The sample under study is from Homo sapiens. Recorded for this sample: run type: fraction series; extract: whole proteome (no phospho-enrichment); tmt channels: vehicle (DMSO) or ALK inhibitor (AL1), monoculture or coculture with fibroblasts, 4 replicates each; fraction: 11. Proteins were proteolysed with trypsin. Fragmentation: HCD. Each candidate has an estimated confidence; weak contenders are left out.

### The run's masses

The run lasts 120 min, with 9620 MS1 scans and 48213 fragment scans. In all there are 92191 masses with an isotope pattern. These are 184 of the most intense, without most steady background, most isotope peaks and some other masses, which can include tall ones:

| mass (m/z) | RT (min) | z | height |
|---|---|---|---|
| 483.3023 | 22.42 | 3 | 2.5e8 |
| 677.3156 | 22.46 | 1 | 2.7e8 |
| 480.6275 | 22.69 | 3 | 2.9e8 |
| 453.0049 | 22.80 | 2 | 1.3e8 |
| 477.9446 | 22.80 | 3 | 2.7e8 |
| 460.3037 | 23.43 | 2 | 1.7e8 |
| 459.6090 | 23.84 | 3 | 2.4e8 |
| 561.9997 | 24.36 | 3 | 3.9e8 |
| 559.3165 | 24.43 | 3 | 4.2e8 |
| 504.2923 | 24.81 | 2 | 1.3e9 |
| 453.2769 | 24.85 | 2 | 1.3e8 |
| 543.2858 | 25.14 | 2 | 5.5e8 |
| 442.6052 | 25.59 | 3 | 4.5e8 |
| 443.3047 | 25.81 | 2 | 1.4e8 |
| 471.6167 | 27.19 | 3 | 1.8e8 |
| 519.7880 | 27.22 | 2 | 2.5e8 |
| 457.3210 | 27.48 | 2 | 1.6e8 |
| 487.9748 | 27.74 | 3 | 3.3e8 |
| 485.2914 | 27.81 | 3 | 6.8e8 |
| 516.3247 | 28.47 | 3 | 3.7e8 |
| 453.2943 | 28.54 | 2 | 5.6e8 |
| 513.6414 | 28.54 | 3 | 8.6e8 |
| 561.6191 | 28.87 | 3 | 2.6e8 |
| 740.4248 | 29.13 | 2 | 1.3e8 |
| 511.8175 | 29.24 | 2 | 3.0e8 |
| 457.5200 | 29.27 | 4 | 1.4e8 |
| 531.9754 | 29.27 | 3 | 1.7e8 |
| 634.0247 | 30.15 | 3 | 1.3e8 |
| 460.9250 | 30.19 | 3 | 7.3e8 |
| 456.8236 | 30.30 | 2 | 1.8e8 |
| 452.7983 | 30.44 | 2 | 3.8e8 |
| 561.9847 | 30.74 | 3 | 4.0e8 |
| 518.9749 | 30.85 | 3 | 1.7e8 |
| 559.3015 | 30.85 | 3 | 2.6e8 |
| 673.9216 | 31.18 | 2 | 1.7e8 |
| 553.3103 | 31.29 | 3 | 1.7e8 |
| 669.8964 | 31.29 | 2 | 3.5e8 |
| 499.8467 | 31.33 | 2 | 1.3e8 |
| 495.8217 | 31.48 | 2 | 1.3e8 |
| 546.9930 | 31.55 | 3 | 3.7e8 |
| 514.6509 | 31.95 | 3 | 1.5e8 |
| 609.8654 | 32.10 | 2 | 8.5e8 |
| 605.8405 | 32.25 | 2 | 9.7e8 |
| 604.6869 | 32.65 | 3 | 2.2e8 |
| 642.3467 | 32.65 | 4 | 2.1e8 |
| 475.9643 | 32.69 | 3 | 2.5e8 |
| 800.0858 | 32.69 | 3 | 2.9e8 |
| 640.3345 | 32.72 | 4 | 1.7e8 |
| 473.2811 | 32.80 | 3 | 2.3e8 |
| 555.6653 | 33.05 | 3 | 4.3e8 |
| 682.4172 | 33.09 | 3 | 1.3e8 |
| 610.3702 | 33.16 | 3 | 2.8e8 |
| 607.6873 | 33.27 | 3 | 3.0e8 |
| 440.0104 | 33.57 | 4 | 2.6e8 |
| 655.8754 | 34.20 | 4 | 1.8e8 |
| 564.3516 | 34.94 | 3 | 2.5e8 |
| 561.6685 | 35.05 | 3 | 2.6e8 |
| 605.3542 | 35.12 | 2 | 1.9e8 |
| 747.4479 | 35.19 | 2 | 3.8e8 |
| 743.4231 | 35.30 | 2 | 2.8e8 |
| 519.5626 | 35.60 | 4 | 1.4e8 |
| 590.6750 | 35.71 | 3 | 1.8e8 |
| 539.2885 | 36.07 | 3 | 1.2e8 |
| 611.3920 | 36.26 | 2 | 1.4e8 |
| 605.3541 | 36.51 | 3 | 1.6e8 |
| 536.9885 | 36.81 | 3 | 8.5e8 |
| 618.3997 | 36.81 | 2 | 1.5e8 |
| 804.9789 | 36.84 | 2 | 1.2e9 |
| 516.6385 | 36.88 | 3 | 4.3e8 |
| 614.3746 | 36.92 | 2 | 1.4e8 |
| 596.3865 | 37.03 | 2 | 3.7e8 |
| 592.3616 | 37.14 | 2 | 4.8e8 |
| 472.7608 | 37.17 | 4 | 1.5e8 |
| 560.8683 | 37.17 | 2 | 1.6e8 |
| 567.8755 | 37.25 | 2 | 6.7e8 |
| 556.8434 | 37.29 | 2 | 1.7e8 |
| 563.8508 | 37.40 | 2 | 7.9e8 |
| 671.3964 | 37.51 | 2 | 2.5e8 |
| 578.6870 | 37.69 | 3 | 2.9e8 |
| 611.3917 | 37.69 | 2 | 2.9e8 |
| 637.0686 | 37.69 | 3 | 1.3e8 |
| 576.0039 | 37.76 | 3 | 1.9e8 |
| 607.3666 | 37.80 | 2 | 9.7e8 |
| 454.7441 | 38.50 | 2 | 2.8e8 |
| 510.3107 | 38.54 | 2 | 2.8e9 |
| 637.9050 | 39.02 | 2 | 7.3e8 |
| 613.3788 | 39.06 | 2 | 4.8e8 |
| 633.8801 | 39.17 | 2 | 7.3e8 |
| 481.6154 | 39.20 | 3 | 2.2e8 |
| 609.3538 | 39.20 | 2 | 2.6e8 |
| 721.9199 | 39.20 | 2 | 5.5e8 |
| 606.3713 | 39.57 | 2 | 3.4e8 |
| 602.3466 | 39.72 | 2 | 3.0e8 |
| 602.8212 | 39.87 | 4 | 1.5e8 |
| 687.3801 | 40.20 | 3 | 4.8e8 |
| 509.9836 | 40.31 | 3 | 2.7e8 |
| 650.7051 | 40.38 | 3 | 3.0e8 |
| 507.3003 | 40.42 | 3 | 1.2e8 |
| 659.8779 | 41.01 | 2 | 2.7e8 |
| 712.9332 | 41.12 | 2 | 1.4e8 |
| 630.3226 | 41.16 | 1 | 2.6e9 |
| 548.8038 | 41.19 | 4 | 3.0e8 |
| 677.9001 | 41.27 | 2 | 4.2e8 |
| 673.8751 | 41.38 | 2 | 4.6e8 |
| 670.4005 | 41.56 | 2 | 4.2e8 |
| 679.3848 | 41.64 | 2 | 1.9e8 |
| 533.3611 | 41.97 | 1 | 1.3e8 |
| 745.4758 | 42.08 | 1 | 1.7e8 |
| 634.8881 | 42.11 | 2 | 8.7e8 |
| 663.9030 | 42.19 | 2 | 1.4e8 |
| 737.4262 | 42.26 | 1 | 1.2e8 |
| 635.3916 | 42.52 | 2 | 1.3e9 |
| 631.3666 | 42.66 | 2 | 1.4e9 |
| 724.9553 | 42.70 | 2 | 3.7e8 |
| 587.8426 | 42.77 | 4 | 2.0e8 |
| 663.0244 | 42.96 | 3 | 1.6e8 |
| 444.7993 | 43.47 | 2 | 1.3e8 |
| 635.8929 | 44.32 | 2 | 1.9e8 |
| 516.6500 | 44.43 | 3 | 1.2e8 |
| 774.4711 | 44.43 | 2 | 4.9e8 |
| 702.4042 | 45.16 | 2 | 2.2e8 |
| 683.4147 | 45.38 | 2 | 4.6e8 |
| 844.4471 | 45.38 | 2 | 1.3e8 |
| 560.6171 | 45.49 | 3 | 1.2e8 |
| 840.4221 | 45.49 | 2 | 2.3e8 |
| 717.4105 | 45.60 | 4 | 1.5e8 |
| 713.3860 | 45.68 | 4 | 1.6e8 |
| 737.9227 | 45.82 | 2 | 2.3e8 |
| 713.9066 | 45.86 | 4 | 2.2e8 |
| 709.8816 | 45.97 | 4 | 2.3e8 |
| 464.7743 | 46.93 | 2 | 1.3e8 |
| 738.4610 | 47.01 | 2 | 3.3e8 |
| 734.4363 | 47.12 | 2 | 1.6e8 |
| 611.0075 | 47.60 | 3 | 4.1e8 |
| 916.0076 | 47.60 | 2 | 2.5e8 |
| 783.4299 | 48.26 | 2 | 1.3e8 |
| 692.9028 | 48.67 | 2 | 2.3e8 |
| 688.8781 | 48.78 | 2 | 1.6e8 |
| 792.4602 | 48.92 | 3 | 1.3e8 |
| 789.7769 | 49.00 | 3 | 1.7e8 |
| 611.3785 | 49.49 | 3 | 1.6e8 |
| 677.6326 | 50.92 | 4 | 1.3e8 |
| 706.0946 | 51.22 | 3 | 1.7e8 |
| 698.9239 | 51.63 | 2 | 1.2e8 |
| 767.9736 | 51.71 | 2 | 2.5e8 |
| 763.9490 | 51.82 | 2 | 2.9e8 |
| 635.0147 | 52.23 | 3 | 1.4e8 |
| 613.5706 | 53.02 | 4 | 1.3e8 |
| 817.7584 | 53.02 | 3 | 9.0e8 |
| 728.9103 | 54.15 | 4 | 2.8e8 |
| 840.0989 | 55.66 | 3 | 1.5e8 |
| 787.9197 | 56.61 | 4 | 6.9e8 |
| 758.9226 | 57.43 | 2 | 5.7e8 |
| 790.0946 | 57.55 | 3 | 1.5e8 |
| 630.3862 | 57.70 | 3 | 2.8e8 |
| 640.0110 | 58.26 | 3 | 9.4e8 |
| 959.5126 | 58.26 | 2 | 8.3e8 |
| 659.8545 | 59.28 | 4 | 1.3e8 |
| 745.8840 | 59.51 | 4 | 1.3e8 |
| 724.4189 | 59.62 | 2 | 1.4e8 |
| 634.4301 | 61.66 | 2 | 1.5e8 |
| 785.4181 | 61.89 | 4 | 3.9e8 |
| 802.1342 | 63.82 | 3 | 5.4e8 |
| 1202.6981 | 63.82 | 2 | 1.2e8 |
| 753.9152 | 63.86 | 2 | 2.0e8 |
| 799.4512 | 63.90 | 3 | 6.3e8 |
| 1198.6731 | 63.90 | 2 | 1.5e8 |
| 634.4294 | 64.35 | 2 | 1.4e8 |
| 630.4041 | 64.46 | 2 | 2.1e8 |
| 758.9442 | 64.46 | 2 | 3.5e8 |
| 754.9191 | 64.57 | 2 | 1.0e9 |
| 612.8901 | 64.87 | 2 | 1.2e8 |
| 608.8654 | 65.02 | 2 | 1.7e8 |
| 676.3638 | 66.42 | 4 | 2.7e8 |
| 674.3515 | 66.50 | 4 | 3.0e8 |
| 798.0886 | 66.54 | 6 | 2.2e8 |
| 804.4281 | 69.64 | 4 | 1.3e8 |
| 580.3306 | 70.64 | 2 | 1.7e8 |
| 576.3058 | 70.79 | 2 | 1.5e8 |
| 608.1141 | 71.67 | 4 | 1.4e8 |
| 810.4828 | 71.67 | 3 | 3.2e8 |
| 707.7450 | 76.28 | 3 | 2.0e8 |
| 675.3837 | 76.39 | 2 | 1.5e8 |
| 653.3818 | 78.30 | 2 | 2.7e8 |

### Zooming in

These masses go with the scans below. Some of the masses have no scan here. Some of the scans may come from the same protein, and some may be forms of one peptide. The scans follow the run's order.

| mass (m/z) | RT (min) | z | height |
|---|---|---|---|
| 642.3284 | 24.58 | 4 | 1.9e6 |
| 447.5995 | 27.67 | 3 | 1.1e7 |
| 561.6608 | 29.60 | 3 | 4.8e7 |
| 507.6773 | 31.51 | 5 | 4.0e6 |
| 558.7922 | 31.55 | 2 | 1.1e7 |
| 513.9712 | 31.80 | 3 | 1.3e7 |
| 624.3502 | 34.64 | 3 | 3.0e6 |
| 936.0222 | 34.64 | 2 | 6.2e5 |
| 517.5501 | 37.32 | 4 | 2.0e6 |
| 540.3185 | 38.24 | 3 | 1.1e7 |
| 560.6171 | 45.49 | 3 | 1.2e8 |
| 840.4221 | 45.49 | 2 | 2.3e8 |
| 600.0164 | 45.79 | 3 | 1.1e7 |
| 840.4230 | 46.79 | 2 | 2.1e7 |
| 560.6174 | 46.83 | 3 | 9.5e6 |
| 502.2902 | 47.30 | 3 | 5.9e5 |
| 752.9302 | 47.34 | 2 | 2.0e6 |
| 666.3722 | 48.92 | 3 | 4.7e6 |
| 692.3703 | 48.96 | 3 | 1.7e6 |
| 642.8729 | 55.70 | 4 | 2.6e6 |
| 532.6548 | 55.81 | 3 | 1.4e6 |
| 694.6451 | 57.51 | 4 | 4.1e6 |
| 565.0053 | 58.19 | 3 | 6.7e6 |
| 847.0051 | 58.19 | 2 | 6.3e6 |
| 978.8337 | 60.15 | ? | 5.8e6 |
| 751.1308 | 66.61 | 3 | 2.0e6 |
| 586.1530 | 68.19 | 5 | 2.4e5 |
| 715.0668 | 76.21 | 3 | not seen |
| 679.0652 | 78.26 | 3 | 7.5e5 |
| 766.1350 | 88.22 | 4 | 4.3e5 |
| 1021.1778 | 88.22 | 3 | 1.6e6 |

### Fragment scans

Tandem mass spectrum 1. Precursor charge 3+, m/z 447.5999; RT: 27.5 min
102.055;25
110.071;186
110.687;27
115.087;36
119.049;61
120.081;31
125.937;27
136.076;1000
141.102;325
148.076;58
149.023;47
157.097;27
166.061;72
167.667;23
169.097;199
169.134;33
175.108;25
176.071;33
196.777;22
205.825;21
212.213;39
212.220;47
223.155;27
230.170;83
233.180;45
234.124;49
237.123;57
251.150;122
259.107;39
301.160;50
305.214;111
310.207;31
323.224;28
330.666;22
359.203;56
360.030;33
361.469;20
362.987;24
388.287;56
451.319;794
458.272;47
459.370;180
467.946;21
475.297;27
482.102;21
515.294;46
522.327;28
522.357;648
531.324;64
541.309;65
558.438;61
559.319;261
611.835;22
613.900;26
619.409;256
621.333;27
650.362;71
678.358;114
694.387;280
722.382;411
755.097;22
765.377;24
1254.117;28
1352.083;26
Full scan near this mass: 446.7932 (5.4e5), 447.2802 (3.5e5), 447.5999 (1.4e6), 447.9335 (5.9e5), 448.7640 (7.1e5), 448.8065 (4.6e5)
What it could be: unknown

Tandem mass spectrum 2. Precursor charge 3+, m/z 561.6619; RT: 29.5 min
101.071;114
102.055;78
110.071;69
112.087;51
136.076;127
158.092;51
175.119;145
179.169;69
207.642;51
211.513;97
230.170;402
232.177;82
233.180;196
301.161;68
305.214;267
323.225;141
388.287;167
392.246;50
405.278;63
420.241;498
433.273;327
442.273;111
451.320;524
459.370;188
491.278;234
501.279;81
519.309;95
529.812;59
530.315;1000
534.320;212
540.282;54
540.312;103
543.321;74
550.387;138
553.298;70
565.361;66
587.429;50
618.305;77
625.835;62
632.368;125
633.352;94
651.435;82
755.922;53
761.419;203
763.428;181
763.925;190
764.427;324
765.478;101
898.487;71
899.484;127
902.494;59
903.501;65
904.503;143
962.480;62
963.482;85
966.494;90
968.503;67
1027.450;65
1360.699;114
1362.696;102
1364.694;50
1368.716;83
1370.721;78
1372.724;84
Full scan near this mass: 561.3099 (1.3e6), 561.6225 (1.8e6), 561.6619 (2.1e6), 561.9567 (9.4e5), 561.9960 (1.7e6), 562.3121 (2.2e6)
What it could be:
- (+304.21)-DVNERNTVK(+304.21): confident, 99%
Assignments:
- 102.055: imm E
- 112.087: imm R-NH3
- 305.214: cleaved tag
- 392.246: a1
- 420.241: b1
- 451.320: y1
- 519.309: b2
- 550.387: y2
- 632.368: y8++
- 633.352: b3
- 651.435: y3
- 765.478: y4

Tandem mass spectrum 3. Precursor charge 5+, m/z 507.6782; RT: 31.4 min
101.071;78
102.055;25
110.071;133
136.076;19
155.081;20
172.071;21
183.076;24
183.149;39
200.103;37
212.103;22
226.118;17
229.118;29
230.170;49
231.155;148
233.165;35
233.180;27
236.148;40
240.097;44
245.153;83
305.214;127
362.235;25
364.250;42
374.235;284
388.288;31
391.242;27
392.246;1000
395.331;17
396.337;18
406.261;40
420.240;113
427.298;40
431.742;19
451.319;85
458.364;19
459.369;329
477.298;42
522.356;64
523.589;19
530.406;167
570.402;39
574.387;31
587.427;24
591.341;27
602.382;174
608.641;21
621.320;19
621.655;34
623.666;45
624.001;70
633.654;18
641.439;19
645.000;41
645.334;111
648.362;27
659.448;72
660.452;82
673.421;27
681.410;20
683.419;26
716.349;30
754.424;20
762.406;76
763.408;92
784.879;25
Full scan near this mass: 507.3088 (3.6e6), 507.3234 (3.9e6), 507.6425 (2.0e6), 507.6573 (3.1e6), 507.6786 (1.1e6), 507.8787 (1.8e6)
What it could be:
- (+304.21)-SPLAQM(+15.99)EEERREHVAK(+304.21): probable, 90%
Assignments:
- 101.071: imm Q
- 102.055: imm E
- 110.071: imm H
- 305.214: cleaved tag
- 364.250: a1
- 392.246: b1
- 451.319: y1
- 522.356: y2
- 574.387: a3
- 602.382: b3
- 621.320: y12+++
- 621.655: y12+++ iso1
- 645.000: y13+++
- 673.421: b4

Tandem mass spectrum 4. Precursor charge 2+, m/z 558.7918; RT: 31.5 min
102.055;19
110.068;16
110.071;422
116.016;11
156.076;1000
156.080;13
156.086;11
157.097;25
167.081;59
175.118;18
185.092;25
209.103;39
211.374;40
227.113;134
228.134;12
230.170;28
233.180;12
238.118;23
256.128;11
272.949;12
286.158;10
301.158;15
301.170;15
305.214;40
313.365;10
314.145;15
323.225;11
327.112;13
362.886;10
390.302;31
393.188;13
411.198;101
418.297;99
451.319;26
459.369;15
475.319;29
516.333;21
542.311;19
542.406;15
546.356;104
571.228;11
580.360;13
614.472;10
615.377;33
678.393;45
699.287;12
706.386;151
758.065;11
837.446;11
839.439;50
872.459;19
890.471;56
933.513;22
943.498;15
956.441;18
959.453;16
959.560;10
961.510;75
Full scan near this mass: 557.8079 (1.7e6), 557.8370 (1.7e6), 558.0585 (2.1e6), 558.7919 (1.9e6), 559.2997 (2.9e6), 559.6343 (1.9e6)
What it could be:
- (+304.21)-IGAC(+57.02)PSAH: confident, 99%
Assignments:
- 110.071: imm H
- 156.076: y1
- 157.097: PS-CO internal
- 167.081: PS-H2O internal
- 185.092: PS internal
- 209.103: y2-H2O
- 227.113: y2
- 238.118: PSA-H2O internal
- 256.128: PSA internal
- 305.214: cleaved tag
- 314.145: y3
- 390.302: a1
- 393.188: y4-H2O
- 411.198: y4
- 418.297: b1
- 475.319: b2
- 546.356: b3
- 571.228: y5
- 678.393: a4
- 699.287: y7
- 706.386: b4
- 872.459: b6-H2O
- 890.471: b6
- 933.513: a7
- 943.498: b7-H2O
- 961.510: b7

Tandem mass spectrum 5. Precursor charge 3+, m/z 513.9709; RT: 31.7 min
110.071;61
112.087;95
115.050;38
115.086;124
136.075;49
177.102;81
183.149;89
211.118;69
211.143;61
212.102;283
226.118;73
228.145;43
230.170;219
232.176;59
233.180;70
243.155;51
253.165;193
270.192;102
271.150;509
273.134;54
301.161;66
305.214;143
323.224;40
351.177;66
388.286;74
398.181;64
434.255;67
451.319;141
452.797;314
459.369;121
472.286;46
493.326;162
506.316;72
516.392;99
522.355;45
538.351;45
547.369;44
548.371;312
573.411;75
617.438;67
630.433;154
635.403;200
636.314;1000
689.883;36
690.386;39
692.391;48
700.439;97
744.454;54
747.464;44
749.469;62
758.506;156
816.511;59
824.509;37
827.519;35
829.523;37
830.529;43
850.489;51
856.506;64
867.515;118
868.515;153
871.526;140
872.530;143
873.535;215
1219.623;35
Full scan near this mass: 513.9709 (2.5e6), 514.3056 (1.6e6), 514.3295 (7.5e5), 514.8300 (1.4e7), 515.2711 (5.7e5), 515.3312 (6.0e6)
What it could be:
- (+304.21)-ESDIRPSK(+304.21): confident, 98%
Assignments:
- 112.087: imm R-NH3
- 305.214: cleaved tag
- 434.255: b1
- 451.319: y1
- 452.797: y5++
- 538.351: y2
- 635.403: y3
- 636.314: b3

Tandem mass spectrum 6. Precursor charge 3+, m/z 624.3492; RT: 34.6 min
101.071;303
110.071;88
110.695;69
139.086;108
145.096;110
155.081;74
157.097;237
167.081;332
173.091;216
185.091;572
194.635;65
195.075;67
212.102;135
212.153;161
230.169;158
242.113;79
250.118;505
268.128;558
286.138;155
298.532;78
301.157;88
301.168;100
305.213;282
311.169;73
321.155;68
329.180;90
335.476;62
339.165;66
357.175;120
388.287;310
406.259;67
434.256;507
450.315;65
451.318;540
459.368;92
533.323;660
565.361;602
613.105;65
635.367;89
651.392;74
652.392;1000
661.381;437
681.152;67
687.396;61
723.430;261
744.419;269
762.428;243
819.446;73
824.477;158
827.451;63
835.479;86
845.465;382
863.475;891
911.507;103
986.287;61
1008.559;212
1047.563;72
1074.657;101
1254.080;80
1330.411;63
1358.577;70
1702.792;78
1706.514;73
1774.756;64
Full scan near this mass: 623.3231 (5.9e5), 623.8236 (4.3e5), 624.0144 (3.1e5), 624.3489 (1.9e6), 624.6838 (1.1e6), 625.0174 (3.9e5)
What it could be:
- (+304.21)-EVQTTPSTASNK(+304.21): confident, 99%
Assignments:
- 101.071: imm Q
- 145.096: TA-CO internal
- 155.081: TA-H2O internal
- 157.097: PS-CO internal
- 167.081: PS-H2O internal
- 173.091: TA internal
- 185.091: PS internal
- 268.128: TPS-H2O internal
- 286.138: TPS internal
- 305.213: cleaved tag
- 311.169: VQT-H2O internal
- 329.180: VQT internal
- 357.175: PSTA internal
- 406.259: a1
- 434.256: b1
- 451.318: y1
- 533.323: b2
- 565.361: y2
- 635.367: y3-NH3
- 652.392: y3
- 661.381: b3
- 723.430: y4
- 744.419: b4-H2O
- 762.428: b4
- 824.477: y5
- 835.479: a5
- 845.465: b5-H2O
- 863.475: b5
- 911.507: y6
- 1008.559: y7
- 1047.563: b7

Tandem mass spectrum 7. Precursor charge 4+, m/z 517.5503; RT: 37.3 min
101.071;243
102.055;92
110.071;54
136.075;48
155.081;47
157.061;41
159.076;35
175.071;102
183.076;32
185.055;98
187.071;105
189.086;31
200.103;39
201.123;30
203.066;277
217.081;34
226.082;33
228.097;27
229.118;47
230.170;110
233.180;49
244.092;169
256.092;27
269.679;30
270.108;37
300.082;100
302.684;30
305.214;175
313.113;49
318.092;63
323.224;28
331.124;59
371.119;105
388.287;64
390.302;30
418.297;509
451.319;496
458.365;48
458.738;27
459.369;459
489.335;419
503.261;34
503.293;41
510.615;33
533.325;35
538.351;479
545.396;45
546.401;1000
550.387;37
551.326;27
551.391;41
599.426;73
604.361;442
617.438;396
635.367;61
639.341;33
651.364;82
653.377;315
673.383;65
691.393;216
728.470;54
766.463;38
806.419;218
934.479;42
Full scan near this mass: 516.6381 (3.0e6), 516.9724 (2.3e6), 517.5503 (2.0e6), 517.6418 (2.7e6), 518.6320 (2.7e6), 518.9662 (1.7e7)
What it could be:
- (+304.21)-RRDQIQAELDSK(+304.21): probable, 90%
Assignments:
- 101.071: imm Q
- 102.055: imm E
- 269.679: y2++
- 305.214: cleaved tag
- 451.319: y1
- 510.615: b10+++
- 538.351: y2
- 551.326: b6++
- 635.367: y3-H2O
- 651.364: b8++
- 653.377: y3
- 766.463: y4

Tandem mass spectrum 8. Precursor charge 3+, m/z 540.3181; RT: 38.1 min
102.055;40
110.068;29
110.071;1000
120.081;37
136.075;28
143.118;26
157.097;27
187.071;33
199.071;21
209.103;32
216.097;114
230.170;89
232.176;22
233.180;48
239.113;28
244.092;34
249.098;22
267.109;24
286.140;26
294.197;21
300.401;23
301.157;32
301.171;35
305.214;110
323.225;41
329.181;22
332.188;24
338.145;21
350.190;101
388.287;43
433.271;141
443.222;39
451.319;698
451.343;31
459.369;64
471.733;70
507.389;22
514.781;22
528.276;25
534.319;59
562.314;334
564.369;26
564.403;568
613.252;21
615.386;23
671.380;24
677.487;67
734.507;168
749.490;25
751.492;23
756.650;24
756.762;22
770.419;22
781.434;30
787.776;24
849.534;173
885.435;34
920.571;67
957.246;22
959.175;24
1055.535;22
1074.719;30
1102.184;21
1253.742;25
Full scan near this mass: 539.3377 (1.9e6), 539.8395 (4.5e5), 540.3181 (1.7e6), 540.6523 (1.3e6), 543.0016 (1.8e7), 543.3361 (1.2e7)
What it could be:
- (+304.21)-QEHADGLLK(+304.21): confident, 99%
Assignments:
- 102.055: imm E
- 110.071: imm H
- 187.071: AD internal
- 209.103: HA internal
- 239.113: EH-CO internal
- 244.092: ADG internal
- 249.098: EH-H2O internal
- 267.109: EH internal
- 286.140: DGL internal
- 305.214: cleaved tag
- 338.145: EHA internal
- 350.190: b3++
- 433.271: b1
- 443.222: b5++
- 451.319: y1
- 471.733: b6++
- 528.276: b7++
- 534.319: precursor-H2O+++
- 562.314: b2
- 564.403: y2
- 671.380: a3
- 677.487: y3
- 734.507: y4
- 849.534: y5
- 885.435: b5
- 920.571: y6
- 1055.535: b7

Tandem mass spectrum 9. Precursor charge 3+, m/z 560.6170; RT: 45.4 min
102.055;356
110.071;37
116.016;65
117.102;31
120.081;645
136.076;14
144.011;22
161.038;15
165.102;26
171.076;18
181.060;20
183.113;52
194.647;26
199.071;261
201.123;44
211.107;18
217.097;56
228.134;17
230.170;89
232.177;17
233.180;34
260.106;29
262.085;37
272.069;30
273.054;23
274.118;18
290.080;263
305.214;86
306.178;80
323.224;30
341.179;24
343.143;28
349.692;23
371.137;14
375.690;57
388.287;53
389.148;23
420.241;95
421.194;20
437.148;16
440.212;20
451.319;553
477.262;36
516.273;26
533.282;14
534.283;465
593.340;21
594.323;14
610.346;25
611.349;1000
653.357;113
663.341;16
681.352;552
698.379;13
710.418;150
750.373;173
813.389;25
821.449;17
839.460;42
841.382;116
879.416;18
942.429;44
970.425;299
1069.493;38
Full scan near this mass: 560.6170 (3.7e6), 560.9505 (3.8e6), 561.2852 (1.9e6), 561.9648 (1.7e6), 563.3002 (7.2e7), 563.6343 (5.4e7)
What it could be:
- (+304.21)-DGGFC(+57.02)EVC(+57.02)K(+304.21): confident, 99%
Assignments:
- 102.055: imm E
- 120.081: imm F
- 260.106: VC(+57.02) internal
- 262.085: C(+57.02)E-CO internal
- 272.069: C(+57.02)E-H2O internal
- 290.080: C(+57.02)E internal
- 305.214: cleaved tag
- 306.178: y2++
- 371.137: C(+57.02)EV-H2O internal
- 389.148: C(+57.02)EV internal
- 420.241: b1
- 437.148: FC(+57.02)E internal
- 451.319: y1
- 477.262: b2
- 516.273: b3-H2O
- 534.283: b3
- 593.340: y2-H2O
- 594.323: y2-NH3
- 611.349: y2
- 653.357: a4
- 663.341: b4-H2O
- 681.352: b4
- 710.418: y3
- 813.389: a5
- 821.449: y4-H2O
- 839.460: y4
- 841.382: b5
- 942.429: a6
- 970.425: b6
- 1069.493: b7

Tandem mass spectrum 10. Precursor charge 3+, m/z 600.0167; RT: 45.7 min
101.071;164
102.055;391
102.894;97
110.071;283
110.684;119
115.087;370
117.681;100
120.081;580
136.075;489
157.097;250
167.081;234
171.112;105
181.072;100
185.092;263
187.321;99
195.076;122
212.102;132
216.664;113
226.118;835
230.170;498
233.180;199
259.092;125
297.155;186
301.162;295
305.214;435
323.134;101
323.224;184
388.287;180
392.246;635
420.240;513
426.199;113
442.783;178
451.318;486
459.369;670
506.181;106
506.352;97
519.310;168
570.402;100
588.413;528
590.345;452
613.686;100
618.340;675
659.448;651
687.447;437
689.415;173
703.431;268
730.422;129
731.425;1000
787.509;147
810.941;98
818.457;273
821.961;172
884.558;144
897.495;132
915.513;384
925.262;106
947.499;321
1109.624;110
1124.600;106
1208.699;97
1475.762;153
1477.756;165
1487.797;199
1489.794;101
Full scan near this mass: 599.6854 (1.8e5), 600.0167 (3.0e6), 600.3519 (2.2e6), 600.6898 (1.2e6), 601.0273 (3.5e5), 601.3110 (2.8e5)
What it could be:
- (+304.21)-DVAVEEFPRK(+304.21): confident, 99%
Assignments:
- 102.055: imm E
- 120.081: imm F
- 305.214: cleaved tag
- 392.246: a1
- 420.240: b1
- 451.318: y1
- 519.310: b2
- 590.345: b3
- 687.447: y3-NH3
- 689.415: b4
- 818.457: b5
- 947.499: b6
- 1109.624: y6
- 1208.699: y7

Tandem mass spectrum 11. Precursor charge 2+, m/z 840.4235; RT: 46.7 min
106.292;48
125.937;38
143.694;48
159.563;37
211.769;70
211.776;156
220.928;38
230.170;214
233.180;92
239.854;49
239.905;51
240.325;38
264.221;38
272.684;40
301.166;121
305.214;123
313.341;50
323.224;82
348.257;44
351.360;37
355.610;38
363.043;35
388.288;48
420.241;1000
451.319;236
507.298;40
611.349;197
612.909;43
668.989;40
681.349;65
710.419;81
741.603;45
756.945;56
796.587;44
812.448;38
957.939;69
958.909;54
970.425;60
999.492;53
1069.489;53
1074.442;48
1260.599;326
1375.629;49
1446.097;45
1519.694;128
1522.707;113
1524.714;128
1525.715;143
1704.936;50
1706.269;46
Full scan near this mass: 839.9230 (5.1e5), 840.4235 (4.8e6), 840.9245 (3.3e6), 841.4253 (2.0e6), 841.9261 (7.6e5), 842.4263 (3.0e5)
The same neutral mass as scan 9, in a different charge state. The peaks in common include scan 9's b1, b4, b6, b7, y1, y2 and y3.
What it could be:
- (+304.21)-DGGFC(+57.02)EVC(+57.02)K(+304.21): confident, 99%
Assignments:
- 305.214: cleaved tag
- 420.241: b1
- 451.319: y1
- 611.349: y2
- 681.349: b4
- 710.419: y3
- 970.425: b6
- 999.492: y5
- 1069.489: b7
- 1260.599: y8

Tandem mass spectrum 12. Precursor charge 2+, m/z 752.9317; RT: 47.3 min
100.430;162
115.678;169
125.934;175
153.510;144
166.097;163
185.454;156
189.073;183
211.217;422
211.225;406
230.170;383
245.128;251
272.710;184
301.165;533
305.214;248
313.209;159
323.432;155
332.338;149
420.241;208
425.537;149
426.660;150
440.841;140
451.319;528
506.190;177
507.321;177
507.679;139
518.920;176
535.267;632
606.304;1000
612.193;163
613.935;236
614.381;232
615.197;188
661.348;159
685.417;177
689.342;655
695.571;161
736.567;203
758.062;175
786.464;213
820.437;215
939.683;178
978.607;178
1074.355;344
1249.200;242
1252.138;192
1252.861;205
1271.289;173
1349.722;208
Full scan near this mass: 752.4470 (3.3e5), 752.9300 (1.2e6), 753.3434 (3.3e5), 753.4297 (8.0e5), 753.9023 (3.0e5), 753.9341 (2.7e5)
What it could be:
- (+304.21)-DDAITAYK(+304.21): confident, 99%
Assignments:
- 305.214: cleaved tag
- 420.241: b1
- 451.319: y1
- 535.267: b2
- 606.304: b3
- 614.381: y2
- 685.417: y3
- 786.464: y4
- 820.437: b5

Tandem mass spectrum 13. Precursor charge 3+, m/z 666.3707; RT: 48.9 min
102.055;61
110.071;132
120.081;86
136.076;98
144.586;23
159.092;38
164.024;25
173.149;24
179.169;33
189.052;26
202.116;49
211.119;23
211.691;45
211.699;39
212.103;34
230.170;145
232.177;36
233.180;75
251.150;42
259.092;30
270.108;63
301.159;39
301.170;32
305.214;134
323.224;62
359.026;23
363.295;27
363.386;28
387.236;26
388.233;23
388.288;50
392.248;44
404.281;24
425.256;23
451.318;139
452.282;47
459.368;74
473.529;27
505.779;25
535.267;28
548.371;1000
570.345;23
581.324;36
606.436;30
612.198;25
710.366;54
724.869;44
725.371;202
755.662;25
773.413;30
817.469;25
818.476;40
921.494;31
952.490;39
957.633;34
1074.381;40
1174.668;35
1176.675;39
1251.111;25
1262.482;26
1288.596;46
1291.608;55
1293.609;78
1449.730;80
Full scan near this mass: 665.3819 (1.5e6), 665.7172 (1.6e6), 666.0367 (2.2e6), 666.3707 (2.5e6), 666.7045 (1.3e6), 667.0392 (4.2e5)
What it could be:
- (+304.21)-FEELERAPGDPK(+304.21) with an M+1 precursor: confident, 99%
Assignments:
- 102.055: imm E
- 120.081: imm F
- 270.108: PGD internal
- 305.214: cleaved tag
- 451.318: y1
- 452.282: b1
- 548.371: y2
- 581.324: b2
- 710.366: b3
- 724.869: b10++
- 725.371: b10++ iso1
- 817.469: y5
- 818.476: y5 iso1
- 952.490: b5

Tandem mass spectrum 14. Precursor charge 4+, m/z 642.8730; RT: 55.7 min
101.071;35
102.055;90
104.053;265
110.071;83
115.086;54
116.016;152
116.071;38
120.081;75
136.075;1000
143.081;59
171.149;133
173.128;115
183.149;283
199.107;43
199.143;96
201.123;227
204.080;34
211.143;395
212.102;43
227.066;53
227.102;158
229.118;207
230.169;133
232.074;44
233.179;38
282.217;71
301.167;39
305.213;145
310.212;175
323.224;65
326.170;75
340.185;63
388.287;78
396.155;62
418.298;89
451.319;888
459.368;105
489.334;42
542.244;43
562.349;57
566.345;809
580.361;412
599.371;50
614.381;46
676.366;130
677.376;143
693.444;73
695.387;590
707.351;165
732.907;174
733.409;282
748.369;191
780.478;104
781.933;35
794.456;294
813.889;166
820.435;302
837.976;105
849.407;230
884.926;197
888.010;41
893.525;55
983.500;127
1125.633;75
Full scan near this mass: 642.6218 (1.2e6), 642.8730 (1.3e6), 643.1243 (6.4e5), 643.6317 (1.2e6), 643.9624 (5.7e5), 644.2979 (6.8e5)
What it could be:
- (+304.21)-GHRIEEVPELPLVVEDK(+304.21) with an M+1 precursor: confident, 99%
Assignments:
- 102.055: imm E
- 110.071: imm H
- 305.213: cleaved tag
- 310.212: PLV internal
- 326.170: EVP internal
- 340.185: PEL internal
- 451.319: y1
- 566.345: y2
- 676.366: b9++
- 677.376: y3-H2O
- 695.387: y3
- 732.907: b10++
- 733.409: b10++ iso1
- 794.456: y4
- 837.976: b12++
- 893.525: y5
- 1125.633: b7

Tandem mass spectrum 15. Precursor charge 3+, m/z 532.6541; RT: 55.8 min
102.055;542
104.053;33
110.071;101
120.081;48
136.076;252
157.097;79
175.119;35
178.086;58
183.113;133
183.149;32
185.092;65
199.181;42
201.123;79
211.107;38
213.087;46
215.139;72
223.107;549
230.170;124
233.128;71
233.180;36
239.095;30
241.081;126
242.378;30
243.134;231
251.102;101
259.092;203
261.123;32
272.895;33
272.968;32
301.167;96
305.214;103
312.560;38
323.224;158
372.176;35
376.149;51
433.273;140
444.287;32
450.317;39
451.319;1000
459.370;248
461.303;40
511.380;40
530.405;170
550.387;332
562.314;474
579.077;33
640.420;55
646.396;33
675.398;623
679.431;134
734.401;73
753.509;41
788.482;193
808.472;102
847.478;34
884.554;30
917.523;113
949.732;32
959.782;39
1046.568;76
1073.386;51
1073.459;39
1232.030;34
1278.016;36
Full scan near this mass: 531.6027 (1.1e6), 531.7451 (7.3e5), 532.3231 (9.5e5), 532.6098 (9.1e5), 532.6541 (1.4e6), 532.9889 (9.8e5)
What it could be:
- (+304.21)-QELLEEVK(+304.21): confident, 99%
Assignments:
- 102.055: imm E
- 305.214: cleaved tag
- 372.176: LEE internal
- 433.273: b1
- 451.319: y1
- 550.387: y2
- 562.314: b2
- 675.398: b3
- 679.431: y3
- 788.482: b4
- 808.472: y4
- 917.523: b5
- 1046.568: b6

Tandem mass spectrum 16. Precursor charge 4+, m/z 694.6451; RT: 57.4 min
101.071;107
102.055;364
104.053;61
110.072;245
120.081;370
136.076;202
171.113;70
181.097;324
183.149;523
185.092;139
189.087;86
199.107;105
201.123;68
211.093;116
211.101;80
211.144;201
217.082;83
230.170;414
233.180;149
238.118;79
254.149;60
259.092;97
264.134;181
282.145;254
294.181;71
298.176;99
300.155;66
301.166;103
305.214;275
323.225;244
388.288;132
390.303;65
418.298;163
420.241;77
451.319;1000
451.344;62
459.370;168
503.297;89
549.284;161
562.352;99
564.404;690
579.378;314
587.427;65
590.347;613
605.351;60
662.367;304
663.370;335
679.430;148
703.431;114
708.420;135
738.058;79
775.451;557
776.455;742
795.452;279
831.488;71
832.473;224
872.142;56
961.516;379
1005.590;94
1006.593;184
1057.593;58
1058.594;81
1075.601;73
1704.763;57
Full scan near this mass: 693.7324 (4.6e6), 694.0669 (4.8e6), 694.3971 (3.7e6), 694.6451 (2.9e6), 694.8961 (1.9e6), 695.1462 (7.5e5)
What it could be:
- (+304.21)-LGDLEEAPERERLPSVDLK(+304.21) with an M+1 precursor: probable, 90%
Assignments:
- 102.055: imm E
- 298.176: LPS internal
- 305.214: cleaved tag
- 390.303: a1
- 418.298: b1
- 451.319: y1
- 562.352: a3
- 564.404: y2
- 590.347: b3
- 605.351: y13+++
- 679.430: y3
- 703.431: b4
- 832.473: b5
- 961.516: b6

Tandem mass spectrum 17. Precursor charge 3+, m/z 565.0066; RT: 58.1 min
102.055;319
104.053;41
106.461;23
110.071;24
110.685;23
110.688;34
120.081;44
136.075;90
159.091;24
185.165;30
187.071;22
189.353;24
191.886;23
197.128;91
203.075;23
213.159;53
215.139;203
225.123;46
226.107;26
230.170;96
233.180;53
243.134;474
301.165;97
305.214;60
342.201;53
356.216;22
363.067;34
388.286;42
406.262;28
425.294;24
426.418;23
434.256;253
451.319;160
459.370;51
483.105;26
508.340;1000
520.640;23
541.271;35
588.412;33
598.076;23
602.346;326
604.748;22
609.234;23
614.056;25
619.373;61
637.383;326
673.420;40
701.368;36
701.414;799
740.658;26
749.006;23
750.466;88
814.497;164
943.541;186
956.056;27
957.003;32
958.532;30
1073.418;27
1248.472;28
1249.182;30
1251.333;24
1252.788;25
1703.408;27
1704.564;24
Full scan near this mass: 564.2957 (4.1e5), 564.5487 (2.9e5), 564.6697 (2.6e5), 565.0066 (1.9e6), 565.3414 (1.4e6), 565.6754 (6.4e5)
What it could be:
- (+304.21)-EPAVLELEGK(+304.21): confident, 99%
Assignments:
- 102.055: imm E
- 185.165: VL-CO internal
- 187.071: EG internal
- 213.159: VL internal
- 215.139: LE-CO internal
- 225.123: LE-H2O internal
- 243.134: LE internal
- 305.214: cleaved tag
- 342.201: VLE internal
- 356.216: LEL internal
- 406.262: a1
- 434.256: b1
- 451.319: y1
- 508.340: y2
- 602.346: b3
- 619.373: y3-H2O
- 637.383: y3
- 673.420: a4
- 701.414: b4
- 750.466: y4
- 814.497: b5
- 943.541: b6

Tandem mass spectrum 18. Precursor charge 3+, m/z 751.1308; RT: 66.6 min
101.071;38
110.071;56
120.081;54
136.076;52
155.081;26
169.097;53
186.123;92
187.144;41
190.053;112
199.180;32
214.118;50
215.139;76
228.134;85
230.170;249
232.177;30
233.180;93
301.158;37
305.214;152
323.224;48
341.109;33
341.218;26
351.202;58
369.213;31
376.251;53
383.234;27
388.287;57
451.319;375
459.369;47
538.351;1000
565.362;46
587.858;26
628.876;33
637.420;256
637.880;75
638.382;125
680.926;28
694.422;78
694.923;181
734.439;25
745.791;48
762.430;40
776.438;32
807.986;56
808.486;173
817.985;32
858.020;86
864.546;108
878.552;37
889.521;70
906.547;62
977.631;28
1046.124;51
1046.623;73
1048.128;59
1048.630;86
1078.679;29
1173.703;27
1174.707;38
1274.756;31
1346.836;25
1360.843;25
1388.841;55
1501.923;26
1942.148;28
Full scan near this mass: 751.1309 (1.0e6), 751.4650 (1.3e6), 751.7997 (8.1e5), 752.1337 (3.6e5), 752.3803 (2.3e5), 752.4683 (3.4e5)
What it could be:
- (+304.21)-AFRNIPGITLLNVSK(+304.21): confident, 99%
Assignments:
- 120.081: imm F
- 155.081: PG internal
- 186.123: NV-CO internal
- 187.144: IT-CO internal
- 214.118: NV internal
- 215.139: IT internal
- 228.134: NI internal
- 305.214: cleaved tag
- 341.218: LLN internal
- 369.213: PGIT internal
- 376.251: b1
- 451.319: y1
- 538.351: y2
- 628.876: b9-H2O++
- 637.420: y3
- 637.880: b9++
- 694.422: b10++
- 734.439: y4-NH3
- 776.438: b4-NH3
- 807.986: b12++
- 864.546: y5
- 878.552: a5
- 889.521: b5-NH3
- 906.547: b5
- 977.631: y6
- 1078.679: y7
- 1173.703: b8
- 1174.707: b8 iso1
- 1274.756: b9

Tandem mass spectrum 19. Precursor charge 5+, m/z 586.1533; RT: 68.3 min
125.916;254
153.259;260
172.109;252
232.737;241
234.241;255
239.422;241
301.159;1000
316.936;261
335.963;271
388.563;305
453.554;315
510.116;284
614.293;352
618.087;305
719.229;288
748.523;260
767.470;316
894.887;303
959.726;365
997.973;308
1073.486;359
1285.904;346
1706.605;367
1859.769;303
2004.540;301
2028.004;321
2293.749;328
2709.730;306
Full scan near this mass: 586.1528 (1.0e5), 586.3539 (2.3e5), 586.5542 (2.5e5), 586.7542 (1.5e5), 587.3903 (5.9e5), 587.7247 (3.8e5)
What it could be: none found

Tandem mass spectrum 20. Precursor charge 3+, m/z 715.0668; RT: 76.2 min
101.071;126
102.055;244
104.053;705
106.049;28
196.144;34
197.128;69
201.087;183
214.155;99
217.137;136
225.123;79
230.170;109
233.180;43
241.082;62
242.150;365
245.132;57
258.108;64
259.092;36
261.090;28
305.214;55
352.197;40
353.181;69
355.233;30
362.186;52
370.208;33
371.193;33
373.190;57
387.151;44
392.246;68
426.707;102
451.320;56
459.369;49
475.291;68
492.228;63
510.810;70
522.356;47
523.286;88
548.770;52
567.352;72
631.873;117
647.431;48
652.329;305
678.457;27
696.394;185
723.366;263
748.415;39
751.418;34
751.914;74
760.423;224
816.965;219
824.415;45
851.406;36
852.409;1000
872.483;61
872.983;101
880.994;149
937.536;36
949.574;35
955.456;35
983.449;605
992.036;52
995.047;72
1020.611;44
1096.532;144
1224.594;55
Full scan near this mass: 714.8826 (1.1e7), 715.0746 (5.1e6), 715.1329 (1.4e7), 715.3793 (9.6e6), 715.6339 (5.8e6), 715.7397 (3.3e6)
What it could be:
- (+304.21)-SMEAIFLAHGPSFK(+304.21): probable, 90%
Assignments:
- 102.055: imm E
- 104.053: imm M
- 305.214: cleaved tag
- 392.246: b1
- 451.320: y1
- 523.286: b2
- 652.329: b3
- 723.366: b4

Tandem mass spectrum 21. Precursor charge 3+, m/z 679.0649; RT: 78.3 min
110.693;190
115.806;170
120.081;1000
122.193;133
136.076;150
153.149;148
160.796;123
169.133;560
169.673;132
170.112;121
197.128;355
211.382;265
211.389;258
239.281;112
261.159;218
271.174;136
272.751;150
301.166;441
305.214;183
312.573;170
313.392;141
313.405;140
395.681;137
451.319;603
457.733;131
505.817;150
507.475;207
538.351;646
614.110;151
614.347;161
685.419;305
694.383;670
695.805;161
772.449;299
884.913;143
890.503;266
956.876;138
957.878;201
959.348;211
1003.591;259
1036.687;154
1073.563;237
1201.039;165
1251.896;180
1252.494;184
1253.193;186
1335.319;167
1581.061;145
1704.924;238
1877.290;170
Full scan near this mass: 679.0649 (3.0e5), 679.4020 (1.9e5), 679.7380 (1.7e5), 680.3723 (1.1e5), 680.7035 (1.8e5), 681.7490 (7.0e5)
What it could be:
- (+304.21)-NFQPVIIFSFSK(+304.21): probable, 90%
Assignments:
- 120.081: imm F
- 305.214: cleaved tag
- 451.319: y1
- 538.351: y2
- 685.419: y3
- 694.383: b3
- 772.449: y4
- 890.503: b5
- 1003.591: b6

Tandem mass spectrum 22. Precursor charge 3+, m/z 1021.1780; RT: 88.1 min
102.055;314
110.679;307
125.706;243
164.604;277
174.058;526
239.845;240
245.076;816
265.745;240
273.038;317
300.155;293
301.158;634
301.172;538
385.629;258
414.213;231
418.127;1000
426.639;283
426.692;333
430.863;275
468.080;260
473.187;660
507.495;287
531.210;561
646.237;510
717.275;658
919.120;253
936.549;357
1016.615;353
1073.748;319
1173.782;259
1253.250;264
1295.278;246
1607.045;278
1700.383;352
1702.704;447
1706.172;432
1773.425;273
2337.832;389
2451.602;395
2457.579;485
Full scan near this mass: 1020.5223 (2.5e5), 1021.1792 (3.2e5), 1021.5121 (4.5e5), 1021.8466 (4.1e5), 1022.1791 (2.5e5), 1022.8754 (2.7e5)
What it could be:
- (+42.01)-MEDLDALLSDLETTTSHMPRSGAPK(+304.21): probable, 90%
Assignments:
- 102.055: imm E
- 174.058: b1
- 300.155: LDA internal
- 418.127: b3
- 473.187: EDLD internal
- 531.210: b4
- 646.237: b5
- 717.275: b6
- 1016.615: y7

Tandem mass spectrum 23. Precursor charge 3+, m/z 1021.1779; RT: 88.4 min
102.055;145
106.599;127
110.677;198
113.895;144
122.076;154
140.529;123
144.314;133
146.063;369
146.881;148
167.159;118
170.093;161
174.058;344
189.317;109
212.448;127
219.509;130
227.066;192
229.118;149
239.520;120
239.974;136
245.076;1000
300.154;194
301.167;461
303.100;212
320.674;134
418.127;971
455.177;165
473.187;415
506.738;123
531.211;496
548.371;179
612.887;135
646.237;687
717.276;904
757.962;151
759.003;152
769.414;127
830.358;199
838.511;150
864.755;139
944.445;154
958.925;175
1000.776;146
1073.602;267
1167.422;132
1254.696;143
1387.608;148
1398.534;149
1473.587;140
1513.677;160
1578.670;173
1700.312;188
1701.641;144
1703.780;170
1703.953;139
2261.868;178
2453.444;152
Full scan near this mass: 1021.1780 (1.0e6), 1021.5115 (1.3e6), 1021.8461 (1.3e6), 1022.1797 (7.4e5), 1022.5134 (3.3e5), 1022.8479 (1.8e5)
The same precursor as scan 22 and at about the same time. Shared peaks include that scan's b1, b3, b4, b5 and b6.
What it could be:
- (+42.01)-MEDLDALLSDLETTTSHMPRSGAPK(+304.21): probable, 90%
Assignments:
- 102.055: imm E
- 146.063: a1
- 174.058: b1
- 300.154: LDA internal
- 303.100: b2
- 418.127: b3
- 473.187: EDLD internal
- 531.211: b4
- 548.371: y2
- 646.237: b5
- 717.276: b6
- 830.358: b7

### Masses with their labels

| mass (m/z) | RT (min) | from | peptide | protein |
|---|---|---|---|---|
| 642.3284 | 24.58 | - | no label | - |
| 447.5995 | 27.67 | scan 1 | no label | - |
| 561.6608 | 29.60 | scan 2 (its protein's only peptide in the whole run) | (+304.21)-DVNERNTVK(+304.21) | STAT1 (rests on one peptide) |
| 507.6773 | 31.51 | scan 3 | (+304.21)-SPLAQM(+15.99)EEERREHVAK(+304.21) | SEPTIN7 |
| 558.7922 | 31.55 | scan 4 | (+304.21)-IGAC(+57.02)PSAH | PSAP |
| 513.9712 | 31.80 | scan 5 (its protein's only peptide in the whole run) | (+304.21)-ESDIRPSK(+304.21) | MICAL2 (rests on one peptide) |
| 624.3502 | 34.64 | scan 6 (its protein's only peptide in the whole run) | (+304.21)-EVQTTPSTASNK(+304.21) | LPCAT2 (rests on one peptide) |
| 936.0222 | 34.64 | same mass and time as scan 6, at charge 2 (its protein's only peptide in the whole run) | (+304.21)-EVQTTPSTASNK(+304.21) | LPCAT2 (rests on one peptide) |
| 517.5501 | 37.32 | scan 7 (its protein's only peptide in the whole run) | (+304.21)-RRDQIQAELDSK(+304.21) | SNX7 (rests on one peptide) |
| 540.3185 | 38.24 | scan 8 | (+304.21)-QEHADGLLK(+304.21) | DDX46 |
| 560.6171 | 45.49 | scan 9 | (+304.21)-DGGFC(+57.02)EVC(+57.02)K(+304.21) | PSAP |
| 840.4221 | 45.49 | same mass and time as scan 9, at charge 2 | (+304.21)-DGGFC(+57.02)EVC(+57.02)K(+304.21) | PSAP |
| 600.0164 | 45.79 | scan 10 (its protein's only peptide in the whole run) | (+304.21)-DVAVEEFPRK(+304.21) | DDR2 (rests on one peptide) |
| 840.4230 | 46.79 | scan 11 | (+304.21)-DGGFC(+57.02)EVC(+57.02)K(+304.21) | PSAP |
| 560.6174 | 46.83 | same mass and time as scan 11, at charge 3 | (+304.21)-DGGFC(+57.02)EVC(+57.02)K(+304.21) | PSAP |
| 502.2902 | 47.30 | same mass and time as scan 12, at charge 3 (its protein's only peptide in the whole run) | (+304.21)-DDAITAYK(+304.21) | POLDIP3 (rests on one peptide) |
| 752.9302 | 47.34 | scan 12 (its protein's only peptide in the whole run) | (+304.21)-DDAITAYK(+304.21) | POLDIP3 (rests on one peptide) |
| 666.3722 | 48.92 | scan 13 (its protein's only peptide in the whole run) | (+304.21)-FEELERAPGDPK(+304.21) with an M+1 precursor | TBC1D10B (rests on one peptide) |
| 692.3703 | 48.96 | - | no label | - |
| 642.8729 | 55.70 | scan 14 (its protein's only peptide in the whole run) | (+304.21)-GHRIEEVPELPLVVEDK(+304.21) with an M+1 precursor | RPL4 (rests on one peptide) |
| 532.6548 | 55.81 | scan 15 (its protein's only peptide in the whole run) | (+304.21)-QELLEEVK(+304.21) | VASP (rests on one peptide) |
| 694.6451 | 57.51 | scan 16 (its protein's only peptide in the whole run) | (+304.21)-LGDLEEAPERERLPSVDLK(+304.21) with an M+1 precursor | SLC20A1 (rests on one peptide) |
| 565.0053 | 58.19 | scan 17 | (+304.21)-EPAVLELEGK(+304.21) | CAP1 |
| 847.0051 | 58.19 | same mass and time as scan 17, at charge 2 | (+304.21)-EPAVLELEGK(+304.21) | CAP1 |
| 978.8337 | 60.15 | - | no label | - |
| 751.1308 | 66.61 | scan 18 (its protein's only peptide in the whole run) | (+304.21)-AFRNIPGITLLNVSK(+304.21) | RPL4 (rests on one peptide) |
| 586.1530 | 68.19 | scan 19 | no label | - |
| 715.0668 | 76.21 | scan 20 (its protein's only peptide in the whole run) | (+304.21)-SMEAIFLAHGPSFK(+304.21) | ENPP3 (rests on one peptide) |
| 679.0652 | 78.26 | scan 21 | (+304.21)-NFQPVIIFSFSK(+304.21) | MTREX |
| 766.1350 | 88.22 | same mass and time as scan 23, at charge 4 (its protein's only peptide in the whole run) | (+42.01)-MEDLDALLSDLETTTSHMPRSGAPK(+304.21) | TGFB1I1 (rests on one peptide) |
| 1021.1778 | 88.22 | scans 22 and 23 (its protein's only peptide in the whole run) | (+42.01)-MEDLDALLSDLETTTSHMPRSGAPK(+304.21) | TGFB1I1 (rests on one peptide) |

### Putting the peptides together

- Scans 4, 9 and 11: 2 peptides of Prosaposin (PSAP, P07602). These scans cover residues 405-413 and 479-486 of its 524 residues.
- Scans 14 and 18: 2 peptides of Large ribosomal subunit protein uL4 (RPL4, P36578). These scans cover residues 141-157 and 220-234 of its 427 residues.